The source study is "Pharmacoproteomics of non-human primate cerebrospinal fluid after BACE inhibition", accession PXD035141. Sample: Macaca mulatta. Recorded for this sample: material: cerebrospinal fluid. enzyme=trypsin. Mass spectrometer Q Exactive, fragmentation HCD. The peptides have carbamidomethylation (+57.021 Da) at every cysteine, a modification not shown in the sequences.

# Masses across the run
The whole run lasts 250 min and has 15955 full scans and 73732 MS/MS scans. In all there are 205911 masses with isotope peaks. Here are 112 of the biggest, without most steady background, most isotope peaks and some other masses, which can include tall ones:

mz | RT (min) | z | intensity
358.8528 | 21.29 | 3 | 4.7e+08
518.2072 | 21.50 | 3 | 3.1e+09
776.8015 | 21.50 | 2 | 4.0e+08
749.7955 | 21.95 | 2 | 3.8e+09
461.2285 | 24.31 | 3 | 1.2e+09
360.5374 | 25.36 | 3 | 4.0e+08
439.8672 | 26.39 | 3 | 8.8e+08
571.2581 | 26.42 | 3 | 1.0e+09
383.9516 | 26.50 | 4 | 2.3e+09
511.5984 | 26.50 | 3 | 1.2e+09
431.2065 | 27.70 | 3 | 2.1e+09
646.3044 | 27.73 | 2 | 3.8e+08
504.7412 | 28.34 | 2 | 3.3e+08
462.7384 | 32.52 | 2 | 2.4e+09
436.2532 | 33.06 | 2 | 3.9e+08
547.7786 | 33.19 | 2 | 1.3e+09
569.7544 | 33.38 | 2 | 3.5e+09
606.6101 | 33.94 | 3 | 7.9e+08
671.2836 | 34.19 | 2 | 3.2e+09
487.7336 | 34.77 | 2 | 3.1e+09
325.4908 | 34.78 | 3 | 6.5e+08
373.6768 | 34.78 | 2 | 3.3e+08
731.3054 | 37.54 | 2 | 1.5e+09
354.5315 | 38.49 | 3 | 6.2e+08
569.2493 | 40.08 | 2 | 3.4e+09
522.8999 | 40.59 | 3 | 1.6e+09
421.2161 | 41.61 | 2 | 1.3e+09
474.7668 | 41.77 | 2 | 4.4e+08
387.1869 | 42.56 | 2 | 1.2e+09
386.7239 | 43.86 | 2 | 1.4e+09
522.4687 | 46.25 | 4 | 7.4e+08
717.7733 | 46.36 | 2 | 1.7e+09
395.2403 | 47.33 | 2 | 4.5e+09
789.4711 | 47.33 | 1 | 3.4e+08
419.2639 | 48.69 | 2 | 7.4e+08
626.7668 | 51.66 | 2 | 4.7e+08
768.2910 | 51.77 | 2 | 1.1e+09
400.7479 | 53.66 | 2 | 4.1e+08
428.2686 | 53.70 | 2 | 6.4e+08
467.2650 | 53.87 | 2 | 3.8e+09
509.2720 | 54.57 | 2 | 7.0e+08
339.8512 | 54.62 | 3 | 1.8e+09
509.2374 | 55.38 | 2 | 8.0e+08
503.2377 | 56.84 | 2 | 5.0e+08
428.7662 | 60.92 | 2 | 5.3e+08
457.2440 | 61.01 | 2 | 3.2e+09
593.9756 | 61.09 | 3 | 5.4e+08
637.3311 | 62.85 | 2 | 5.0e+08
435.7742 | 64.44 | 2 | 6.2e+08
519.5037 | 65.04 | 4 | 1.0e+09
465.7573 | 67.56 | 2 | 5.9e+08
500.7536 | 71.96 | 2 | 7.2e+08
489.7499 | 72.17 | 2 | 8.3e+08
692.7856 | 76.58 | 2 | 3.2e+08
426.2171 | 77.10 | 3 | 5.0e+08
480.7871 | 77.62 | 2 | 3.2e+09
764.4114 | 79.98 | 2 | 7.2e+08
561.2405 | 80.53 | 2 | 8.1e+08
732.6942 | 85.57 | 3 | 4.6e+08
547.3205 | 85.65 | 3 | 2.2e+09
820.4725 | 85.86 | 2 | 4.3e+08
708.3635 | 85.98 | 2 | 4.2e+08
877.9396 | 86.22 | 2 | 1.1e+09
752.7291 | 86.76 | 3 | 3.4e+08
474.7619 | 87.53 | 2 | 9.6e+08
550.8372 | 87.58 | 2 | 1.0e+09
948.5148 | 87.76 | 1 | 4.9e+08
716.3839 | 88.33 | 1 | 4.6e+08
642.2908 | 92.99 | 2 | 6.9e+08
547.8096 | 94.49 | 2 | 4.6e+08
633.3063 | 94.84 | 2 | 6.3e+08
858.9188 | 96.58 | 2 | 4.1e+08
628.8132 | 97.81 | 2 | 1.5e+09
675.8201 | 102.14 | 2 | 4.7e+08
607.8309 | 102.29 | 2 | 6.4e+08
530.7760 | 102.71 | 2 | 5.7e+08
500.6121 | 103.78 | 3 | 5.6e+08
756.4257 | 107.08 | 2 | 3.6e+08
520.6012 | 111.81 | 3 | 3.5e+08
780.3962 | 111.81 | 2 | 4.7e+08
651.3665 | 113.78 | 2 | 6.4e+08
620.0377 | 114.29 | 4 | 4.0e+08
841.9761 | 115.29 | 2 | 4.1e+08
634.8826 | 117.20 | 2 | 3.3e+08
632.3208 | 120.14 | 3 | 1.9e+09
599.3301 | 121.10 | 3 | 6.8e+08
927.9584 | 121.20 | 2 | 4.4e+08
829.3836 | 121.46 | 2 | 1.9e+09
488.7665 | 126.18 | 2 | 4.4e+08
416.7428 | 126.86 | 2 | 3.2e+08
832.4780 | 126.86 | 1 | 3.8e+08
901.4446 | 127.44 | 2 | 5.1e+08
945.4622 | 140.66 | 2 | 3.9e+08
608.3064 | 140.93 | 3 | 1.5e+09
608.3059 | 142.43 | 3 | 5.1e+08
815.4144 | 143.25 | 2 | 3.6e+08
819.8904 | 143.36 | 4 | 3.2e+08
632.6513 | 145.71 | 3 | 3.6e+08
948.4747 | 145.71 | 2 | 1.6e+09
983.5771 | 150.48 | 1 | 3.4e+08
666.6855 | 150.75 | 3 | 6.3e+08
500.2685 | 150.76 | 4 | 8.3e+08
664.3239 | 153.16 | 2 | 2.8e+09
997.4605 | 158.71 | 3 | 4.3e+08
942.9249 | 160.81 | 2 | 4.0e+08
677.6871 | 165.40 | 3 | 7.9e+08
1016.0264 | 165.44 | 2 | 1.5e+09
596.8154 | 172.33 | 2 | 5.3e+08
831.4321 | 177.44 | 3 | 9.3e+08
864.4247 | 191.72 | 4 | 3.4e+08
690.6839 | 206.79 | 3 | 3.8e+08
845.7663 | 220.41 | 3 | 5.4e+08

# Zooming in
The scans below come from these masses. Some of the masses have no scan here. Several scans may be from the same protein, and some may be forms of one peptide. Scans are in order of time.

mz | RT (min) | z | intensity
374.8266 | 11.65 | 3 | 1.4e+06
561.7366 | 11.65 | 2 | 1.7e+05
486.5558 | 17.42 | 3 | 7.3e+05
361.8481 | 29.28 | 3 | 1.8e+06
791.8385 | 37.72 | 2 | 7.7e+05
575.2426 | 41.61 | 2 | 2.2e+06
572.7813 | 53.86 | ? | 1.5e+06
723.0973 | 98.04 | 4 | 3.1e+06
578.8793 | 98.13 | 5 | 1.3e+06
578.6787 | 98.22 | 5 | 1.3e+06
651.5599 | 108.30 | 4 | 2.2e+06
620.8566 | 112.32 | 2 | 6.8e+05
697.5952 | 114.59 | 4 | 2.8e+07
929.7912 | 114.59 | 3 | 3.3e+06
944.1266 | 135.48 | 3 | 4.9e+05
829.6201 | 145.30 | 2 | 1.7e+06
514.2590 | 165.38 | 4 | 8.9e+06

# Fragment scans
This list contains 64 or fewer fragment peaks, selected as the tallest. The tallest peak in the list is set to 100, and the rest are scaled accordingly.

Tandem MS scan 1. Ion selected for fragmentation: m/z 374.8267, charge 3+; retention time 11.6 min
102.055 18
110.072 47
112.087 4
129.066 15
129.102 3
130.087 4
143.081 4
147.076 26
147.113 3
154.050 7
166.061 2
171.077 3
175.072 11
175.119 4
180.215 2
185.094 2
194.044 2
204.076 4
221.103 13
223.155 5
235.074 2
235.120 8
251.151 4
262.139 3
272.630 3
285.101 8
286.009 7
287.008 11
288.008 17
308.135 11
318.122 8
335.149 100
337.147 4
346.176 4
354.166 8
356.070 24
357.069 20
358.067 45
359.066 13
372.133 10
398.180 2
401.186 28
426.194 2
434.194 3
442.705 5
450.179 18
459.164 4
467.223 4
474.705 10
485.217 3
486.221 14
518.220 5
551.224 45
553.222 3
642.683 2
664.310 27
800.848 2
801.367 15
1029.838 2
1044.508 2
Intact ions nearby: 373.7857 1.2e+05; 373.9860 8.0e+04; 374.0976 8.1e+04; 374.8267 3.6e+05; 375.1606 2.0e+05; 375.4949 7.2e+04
Interpreted peaks: imm(H) (110.072), imm(R-NH3) (112.087), a2 (147.076), b2 (175.072), y1 (175.119), int. HI-CO (223.155), int. SM[Oxidation] (235.074), int. HI (251.151), int. M[Oxidation]H (285.101), y2-NH3 (318.122), y2 (335.149), b6++ (337.147), int. SM[Oxidation]H (372.133), y6++ (401.186), y7-CH4SO++ (442.705), y3 (450.179), b4 (459.164), int. HITD (467.223), y7++ (474.705), int. SM[Oxidation]HI (485.217), y8-CH4SO++ (486.221), y8++ (518.220), y4 (551.224), y5 (664.310), y6 (801.367)
What it could be:
* SSM[Oxidation]HITDCR (almost certain, 99%)
Source protein: Ribonuclease pancreatic (RNASE1, Q8SPN5)

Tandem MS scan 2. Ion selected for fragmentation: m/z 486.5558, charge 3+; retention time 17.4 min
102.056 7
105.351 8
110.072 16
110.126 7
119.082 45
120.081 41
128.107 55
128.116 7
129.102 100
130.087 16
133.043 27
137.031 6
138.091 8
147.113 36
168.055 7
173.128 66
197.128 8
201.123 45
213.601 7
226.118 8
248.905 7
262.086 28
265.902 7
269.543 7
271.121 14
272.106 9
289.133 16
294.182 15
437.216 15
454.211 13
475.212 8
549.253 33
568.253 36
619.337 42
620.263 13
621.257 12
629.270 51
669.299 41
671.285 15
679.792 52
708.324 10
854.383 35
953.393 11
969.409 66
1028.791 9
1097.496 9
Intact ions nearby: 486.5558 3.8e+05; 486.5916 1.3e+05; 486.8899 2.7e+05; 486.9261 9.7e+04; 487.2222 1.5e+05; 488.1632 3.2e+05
Interpreted peaks: imm(F) (120.081), y1-H2O (129.102), y1-NH3 (130.087), imm(C(cam)) (133.043), y1 (147.113), a2 (173.128), b2 (201.123), int. TC (262.086), int. CK (289.133), y2 (294.182), y3 (454.211), y9++ (549.253), y4 (568.253), y10-H2O++ (620.263), y10++ (629.270), y5 (669.299), y11-NH3++ (671.285), y11++ (679.792), y7 (854.383), y8 (969.409), y9 (1097.496)
What it could be:
* VTCKN[Deamidated]GQTNCFK (almost certain, 99%)
Source protein: Ribonuclease pancreatic (RNASE1, Q8SPN5)

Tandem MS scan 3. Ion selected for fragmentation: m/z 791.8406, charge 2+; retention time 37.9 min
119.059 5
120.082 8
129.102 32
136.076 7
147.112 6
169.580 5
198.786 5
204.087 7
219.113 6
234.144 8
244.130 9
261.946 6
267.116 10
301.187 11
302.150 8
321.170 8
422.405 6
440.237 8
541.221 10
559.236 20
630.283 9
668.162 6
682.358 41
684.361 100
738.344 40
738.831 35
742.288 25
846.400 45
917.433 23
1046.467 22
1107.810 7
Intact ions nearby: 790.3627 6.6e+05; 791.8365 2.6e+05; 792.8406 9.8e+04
Interpreted peaks: no ion series assigned
What it could be: no confident match

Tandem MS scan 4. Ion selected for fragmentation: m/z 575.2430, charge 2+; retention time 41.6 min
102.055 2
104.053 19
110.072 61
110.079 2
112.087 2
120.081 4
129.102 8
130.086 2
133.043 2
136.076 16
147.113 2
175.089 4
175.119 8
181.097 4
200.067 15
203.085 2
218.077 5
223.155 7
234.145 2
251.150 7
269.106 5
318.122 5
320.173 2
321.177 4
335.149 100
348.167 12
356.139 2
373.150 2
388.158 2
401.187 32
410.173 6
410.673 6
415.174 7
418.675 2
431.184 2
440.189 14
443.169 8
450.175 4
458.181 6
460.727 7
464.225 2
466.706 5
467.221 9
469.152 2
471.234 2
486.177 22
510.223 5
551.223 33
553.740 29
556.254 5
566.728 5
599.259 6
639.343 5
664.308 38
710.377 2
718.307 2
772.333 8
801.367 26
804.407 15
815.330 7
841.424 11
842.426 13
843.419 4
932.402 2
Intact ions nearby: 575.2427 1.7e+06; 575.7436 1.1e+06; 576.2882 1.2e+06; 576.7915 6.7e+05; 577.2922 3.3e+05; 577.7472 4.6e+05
Compared with scan 1, this peptide measures about 27.01 Da heavier. The peaks in common include that scan's y1, y2, y3, y4, y5, y6 and y6++. Shifted by that mass: scan 1's b4 to 486.177.
Interpreted peaks: imm(M) (104.053), imm(H) (110.072), imm(R-NH3) (112.087), imm(C(cam)) (133.043), y1 (175.119), b2-H2O (200.067), b2 (218.077), int. HI-CO (223.155), int. HI (251.150), int. MH (269.106), y2-NH3 (318.122), y2 (335.149), int. SMH (356.139), y6++ (401.187), y3 (450.175), a4 (458.181), y7++ (466.706), int. HITD (467.221), b4 (486.177), y8++ (510.223), y4 (551.223), precursor-NH3++ (566.728), b5 (599.259), y5 (664.308), y6 (801.367), b7 (815.330), y7 (932.402)
What it could be:
* [Carbamyl]-SSMHITDCR (highly likely, 90%)
Source protein: Ribonuclease pancreatic (RNASE1, Q8SPN5)

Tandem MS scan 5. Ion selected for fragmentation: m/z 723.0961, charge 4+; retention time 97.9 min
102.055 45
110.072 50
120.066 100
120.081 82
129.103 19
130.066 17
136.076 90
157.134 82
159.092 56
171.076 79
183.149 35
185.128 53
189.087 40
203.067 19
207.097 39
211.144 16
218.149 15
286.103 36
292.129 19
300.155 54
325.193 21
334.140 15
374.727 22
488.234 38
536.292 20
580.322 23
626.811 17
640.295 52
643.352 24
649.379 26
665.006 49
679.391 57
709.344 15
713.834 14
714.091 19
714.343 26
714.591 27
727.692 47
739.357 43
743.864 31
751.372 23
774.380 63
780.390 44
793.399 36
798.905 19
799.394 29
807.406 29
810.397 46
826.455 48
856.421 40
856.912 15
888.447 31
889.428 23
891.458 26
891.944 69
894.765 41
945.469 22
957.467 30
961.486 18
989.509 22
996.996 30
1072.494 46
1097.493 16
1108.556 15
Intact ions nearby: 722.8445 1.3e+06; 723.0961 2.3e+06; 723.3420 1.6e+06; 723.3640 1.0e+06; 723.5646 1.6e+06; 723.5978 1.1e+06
Interpreted peaks: a1 (102.055), imm(H) (110.072), y1 (120.066), imm(F) (120.081), y2-H2O (189.087), y2 (207.097), b5++ (325.193), int. FDA (334.140), b6++ (374.727), b4 (536.292), b11++ (626.811), b5 (649.379), b19+++ (727.692), b13++ (743.864), b20+++ (751.372), b21+++ (780.390), b14++ (793.399), b23+++ (856.421), b16++ (891.458), b24+++ (894.765), b9 (1108.556)
What it could be:
* ERHIIVACEGSPHVPVHFDASVEDST picked at isotope +1 (almost certain, 99%)
Source protein: Ribonuclease pancreatic (RNASE1, Q8SPN5)

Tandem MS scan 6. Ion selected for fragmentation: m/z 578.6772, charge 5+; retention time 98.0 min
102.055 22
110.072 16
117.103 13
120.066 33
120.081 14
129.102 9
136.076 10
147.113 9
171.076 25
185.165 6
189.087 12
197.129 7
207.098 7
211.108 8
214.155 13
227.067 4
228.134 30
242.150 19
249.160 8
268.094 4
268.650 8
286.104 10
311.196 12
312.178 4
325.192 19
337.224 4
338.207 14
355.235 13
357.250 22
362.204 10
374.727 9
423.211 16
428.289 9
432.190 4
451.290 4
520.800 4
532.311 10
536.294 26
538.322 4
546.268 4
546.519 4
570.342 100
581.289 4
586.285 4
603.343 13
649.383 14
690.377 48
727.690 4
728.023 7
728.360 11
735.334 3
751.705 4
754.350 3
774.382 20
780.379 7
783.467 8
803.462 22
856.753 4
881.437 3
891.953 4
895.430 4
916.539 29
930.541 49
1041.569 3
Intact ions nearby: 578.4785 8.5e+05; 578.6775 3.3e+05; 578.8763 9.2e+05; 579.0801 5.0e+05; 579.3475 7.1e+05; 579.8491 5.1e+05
Interpreted peaks: a1 (102.055), imm(H) (110.072), y1 (120.066), imm(F) (120.081), y2-H2O (189.087), y2 (207.098), b4++ (268.650), b5++ (325.192), b6++ (374.727), b3 (423.211), b4 (536.294), y15+++ (546.268), b5 (649.383), b19+++ (727.690), b19+++ isotope (728.023), b19+++ 2nd isotope (728.360), b21+++ (780.379)
What it could be:
* ERHIIVACEGSPHVPVHFDASVEDST picked at isotope +1 (highly likely, 90%)
Source protein: Ribonuclease pancreatic (RNASE1, Q8SPN5)

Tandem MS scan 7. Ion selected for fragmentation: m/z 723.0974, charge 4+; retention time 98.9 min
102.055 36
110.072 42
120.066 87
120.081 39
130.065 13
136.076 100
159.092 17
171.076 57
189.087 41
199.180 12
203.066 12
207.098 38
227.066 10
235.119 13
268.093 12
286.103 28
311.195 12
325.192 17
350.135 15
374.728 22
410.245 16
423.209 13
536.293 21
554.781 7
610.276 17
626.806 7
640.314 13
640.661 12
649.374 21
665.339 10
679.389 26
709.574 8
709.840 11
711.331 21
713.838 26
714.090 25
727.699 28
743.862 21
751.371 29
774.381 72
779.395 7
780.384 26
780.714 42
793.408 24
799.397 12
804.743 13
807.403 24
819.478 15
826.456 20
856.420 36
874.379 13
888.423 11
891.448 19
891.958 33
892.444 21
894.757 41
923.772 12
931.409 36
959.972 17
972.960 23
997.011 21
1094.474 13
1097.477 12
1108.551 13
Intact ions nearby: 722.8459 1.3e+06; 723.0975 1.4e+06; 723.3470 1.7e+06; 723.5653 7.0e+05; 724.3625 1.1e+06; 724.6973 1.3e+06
Interpreted peaks: a1 (102.055), imm(H) (110.072), y1 (120.066), imm(F) (120.081), y2-H2O (189.087), int. DS (203.066), y2 (207.098), int. PH (235.119), b5++ (325.192), b6++ (374.728), b7++ (410.245), b3 (423.209), b4 (536.293), b9++ (554.781), b11++ (626.806), b5 (649.374), b19+++ (727.699), b13++ (743.862), b20+++ (751.371), b21+++ (780.384), b21+++ isotope (780.714), b14++ (793.408), b7 (819.478), b23+++ (856.420), b16++ (891.448), b16++ isotope (891.958), b24+++ (894.757), b25+++ (923.772), b17++ (959.972), b9 (1108.551)
What it could be:
* ERHIIVACEGSPHVPVHFDASVEDST picked at isotope +1 (almost certain, 99%)
Source protein: Ribonuclease pancreatic (RNASE1, Q8SPN5)

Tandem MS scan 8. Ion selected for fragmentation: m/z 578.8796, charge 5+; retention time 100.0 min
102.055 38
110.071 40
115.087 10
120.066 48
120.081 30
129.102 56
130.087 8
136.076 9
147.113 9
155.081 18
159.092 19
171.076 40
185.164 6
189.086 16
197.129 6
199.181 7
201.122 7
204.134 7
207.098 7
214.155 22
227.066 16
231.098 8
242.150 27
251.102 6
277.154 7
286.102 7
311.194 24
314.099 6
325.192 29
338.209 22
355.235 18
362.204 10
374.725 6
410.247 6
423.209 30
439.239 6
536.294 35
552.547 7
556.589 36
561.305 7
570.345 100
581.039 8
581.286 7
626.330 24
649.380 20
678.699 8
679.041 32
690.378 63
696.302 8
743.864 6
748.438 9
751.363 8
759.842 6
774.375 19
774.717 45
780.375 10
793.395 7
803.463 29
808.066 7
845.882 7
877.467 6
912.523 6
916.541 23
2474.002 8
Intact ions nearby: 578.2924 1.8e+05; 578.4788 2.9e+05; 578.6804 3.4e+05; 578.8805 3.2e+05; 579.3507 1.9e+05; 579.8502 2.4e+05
Interpreted peaks: a1 (102.055), imm(H) (110.071), y1 (120.066), imm(F) (120.081), y2-H2O (189.086), y2 (207.098), b5++ (325.192), b6++ (374.725), b7++ (410.247), b3 (423.209), b4 (536.294), b5 (649.380), b13++ (743.864), b6 (748.438), b20+++ (751.363), b21+++ (780.375), b14++ (793.395)
What it could be:
* ERHIIVACEGSPHVPVHFDASVEDST picked at isotope +2 (highly likely, 90%)
Source protein: Ribonuclease pancreatic (RNASE1, Q8SPN5)

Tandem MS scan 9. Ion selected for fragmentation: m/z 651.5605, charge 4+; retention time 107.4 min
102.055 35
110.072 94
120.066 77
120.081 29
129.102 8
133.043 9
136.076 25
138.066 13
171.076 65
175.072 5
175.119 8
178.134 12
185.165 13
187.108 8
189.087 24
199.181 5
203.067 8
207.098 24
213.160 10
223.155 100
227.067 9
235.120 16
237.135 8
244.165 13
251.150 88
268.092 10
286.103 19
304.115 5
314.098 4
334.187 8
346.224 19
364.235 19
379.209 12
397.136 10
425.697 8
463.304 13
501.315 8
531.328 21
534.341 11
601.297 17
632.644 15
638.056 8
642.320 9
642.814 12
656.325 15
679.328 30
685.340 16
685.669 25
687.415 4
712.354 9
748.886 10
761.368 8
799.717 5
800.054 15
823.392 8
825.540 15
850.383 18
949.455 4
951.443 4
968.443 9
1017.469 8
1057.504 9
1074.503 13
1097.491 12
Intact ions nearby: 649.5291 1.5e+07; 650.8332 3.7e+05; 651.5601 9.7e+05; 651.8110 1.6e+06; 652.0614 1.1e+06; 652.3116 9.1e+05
Interpreted peaks: y1-H2O (102.055), imm(H) (110.072), y1 (120.066), imm(F) (120.081), imm(C(cam)) (133.043), int. DS-CO (175.072), int. IV-CO (185.165), int. SV (187.108), y2-H2O (189.087), int. DS (203.067), y2 (207.098), int. IV (213.160), a2 (223.155), int. PH (235.120), int. HV (237.135), b2 (251.150), y3-H2O (304.115), int. PHV (334.187), b3-H2O (346.224), b3 (364.235), b4 (463.304), b5 (534.341), b11++ (601.297), b17+++ (632.644), b18+++ (656.325), b19+++ (685.340), b19+++ isotope (685.669), b14++ (748.886), b21+++ (761.368), b22+++ (799.717), b9-H2O (949.455)
What it could be:
* HIIVACEGSPHVPVHFDASVEDST (almost certain, 99%)
Source protein: Ribonuclease pancreatic (RNASE1, Q8SPN5)

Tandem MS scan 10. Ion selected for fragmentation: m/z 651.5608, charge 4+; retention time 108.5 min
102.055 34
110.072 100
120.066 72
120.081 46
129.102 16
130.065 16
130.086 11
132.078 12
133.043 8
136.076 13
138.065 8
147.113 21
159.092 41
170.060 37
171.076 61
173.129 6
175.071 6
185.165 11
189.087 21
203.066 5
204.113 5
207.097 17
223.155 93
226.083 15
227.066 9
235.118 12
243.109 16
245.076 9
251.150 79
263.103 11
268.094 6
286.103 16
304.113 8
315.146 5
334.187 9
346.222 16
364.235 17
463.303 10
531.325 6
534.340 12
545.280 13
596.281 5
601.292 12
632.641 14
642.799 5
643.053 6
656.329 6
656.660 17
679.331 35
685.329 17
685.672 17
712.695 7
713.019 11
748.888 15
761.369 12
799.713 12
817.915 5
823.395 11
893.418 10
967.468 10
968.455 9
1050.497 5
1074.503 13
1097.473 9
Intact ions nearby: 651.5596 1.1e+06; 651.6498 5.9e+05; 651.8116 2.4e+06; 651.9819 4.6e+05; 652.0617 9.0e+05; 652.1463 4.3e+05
Same precursor as scan 9. The peaks in common include that scan's b14++, b17+++, b18+++, b19+++, b21+++, b22+++, y1 and y2.
Interpreted peaks: y1-H2O (102.055), imm(H) (110.072), y1 (120.066), imm(F) (120.081), imm(C(cam)) (133.043), int. DS-CO (175.071), y2-H2O (189.087), int. DS (203.066), y2 (207.097), a2 (223.155), int. ED-H2O (227.066), int. PH (235.118), int. ED (245.076), b2 (251.150), int. FD (263.103), y3-H2O (304.113), int. PHV (334.187), b3-H2O (346.222), b3 (364.235), b4 (463.303), b5 (534.340), b15+++ (545.280), int. PVHFD (596.281), b11++ (601.292), b17+++ (632.641), b18+++ (656.329), b19+++ (685.329), b14++ (748.888), b21+++ (761.369), b22+++ (799.713), b9 (967.468)
What it could be:
* HIIVACEGSPHVPVHFDASVEDST (almost certain, 99%)
Source protein: Ribonuclease pancreatic (RNASE1, Q8SPN5)

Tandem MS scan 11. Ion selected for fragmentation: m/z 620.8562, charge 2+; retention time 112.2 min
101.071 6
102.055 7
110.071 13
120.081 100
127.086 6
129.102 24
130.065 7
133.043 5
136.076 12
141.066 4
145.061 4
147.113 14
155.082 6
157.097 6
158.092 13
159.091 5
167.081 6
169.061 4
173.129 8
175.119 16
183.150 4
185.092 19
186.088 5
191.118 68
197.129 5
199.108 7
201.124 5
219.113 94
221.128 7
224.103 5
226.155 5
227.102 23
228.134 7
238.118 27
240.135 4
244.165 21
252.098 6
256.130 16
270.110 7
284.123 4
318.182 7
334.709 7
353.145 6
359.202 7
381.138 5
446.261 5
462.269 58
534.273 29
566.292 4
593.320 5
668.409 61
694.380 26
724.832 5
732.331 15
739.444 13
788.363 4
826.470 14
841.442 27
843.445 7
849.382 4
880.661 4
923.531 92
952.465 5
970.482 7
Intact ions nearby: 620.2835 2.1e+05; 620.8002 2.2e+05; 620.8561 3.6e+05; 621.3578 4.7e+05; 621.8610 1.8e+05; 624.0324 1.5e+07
Interpreted peaks: imm(F) (120.081), int. PS-CO (157.097), y1-NH3 (158.092), int. PS-H2O (167.081), y1 (175.119), int. PS (185.092), a2 (191.118), int. VP (197.129), b2 (219.113), int. PSA-H2O (238.118), int. PSA (256.130), b3 (318.182), y6++ (334.709), y3 (359.202), y9++ (462.269), y6 (668.409), y7 (739.444), y8 (826.470), y9 (923.531)
What it could be:
* AFVPSAPVLPSR (almost certain, 99%)
Source protein: Spondin-2 (SPON2, I2CY67)

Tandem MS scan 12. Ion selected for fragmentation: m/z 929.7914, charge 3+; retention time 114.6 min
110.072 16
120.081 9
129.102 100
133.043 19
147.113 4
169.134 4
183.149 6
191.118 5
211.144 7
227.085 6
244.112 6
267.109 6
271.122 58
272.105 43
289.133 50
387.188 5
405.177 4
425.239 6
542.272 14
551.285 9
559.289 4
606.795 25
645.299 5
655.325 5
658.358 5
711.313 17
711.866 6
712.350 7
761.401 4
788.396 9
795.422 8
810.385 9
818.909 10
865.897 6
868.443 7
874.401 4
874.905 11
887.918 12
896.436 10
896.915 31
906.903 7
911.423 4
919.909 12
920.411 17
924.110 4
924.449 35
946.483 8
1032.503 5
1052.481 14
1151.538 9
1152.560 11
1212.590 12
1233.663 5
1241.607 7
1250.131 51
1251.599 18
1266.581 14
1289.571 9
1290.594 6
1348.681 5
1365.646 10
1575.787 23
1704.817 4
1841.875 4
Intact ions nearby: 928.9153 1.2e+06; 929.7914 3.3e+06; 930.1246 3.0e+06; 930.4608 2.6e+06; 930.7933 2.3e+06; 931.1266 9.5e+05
Interpreted peaks: imm(H) (110.072), imm(F) (120.081), y1-H2O (129.102), a1 (133.043), y1 (147.113), int. PL-CO (183.149), int. PL (211.144), int. HE (267.109), b2-H2O (271.122), b2-NH3 (272.105), b2 (289.133), y3-NH3 (387.188), int. FQE (405.177), int. PLVD (425.239), b9++ (542.272), y4 (551.285), int. PVNTF (559.289), b10++ (606.795), b11++ (655.325), int. PVNTFV (658.358), y5 (711.313), b12++ (711.866), b13++ (761.401), y13++ (788.396), y6 (810.385), b14++ (818.909), b15++ (868.443), precursor-NH3+++ (924.110), b8 (946.483), y8 (1052.481), y9 (1151.538), b10 (1212.590), y21-NH3++ (1241.607), y21++ (1250.131), y10 (1266.581), y11 (1365.646), y13 (1575.787), y14 (1704.817), y15 (1841.875)
What it could be:
* CKPVNTFVHEPLVDVQNVCFQEK (almost certain, 99%)
Source protein: Ribonuclease pancreatic (RNASE1, Q8SPN5)

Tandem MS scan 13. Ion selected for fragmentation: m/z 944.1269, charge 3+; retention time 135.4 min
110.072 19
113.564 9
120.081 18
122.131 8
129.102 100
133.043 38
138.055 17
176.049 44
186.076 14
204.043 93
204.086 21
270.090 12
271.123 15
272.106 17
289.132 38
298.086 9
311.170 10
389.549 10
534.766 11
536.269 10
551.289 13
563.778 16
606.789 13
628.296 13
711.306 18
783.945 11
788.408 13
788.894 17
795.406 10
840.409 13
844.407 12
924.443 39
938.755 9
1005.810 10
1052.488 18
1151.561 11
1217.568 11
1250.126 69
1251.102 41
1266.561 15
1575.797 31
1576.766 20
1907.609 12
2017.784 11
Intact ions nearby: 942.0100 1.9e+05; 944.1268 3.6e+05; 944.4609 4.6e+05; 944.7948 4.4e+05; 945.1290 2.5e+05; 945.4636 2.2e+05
Interpreted peaks: no ion series assigned
What it could be: no reliable match

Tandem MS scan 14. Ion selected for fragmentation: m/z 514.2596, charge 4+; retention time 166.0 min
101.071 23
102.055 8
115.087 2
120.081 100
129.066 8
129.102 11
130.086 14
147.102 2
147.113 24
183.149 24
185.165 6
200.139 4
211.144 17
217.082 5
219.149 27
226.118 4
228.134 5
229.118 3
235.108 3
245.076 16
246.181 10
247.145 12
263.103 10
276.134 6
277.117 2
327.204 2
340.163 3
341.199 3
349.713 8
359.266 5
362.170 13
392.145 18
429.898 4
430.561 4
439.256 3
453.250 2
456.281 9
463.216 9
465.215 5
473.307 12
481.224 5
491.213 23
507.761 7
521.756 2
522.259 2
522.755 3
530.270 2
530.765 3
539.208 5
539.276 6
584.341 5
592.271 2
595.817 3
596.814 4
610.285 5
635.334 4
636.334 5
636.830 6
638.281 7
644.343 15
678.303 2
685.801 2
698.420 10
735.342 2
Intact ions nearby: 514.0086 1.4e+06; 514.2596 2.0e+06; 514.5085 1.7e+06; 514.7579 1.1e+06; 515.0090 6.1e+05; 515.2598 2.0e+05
Interpreted peaks: no ion series assigned
What it could be: no confident match

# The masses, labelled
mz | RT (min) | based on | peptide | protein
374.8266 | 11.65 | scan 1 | SSM[Oxidation]HITDCR | RNASE1
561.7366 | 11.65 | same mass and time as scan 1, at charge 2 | SSM[Oxidation]HITDCR | RNASE1
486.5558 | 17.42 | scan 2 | VTCKN[Deamidated]GQTNCFK | RNASE1
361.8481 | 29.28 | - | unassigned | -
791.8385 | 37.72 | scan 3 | unassigned | -
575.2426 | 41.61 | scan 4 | [Carbamyl]-SSMHITDCR | RNASE1
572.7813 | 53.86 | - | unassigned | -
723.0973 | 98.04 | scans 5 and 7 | ERHIIVACEGSPHVPVHFDASVEDST picked at isotope +1 | RNASE1
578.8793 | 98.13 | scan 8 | ERHIIVACEGSPHVPVHFDASVEDST picked at isotope +2 | RNASE1
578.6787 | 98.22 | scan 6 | ERHIIVACEGSPHVPVHFDASVEDST picked at isotope +1 | RNASE1
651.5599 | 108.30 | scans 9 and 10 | HIIVACEGSPHVPVHFDASVEDST | RNASE1
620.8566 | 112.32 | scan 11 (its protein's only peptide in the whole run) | AFVPSAPVLPSR | SPON2 (rests on one peptide)
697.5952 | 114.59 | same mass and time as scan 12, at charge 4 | CKPVNTFVHEPLVDVQNVCFQEK | RNASE1
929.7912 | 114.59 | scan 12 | CKPVNTFVHEPLVDVQNVCFQEK | RNASE1
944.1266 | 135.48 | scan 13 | unassigned | -
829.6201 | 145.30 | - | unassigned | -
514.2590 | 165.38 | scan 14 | unassigned | -

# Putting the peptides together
- Scans 1, 2, 4, 5, 6, 7, 8, 9, 10 and 12: 5 peptides of Ribonuclease pancreatic (RNASE1, Q8SPN5). These scans cover residues 64-98, 101-109 and 127-152 of its 152 residues.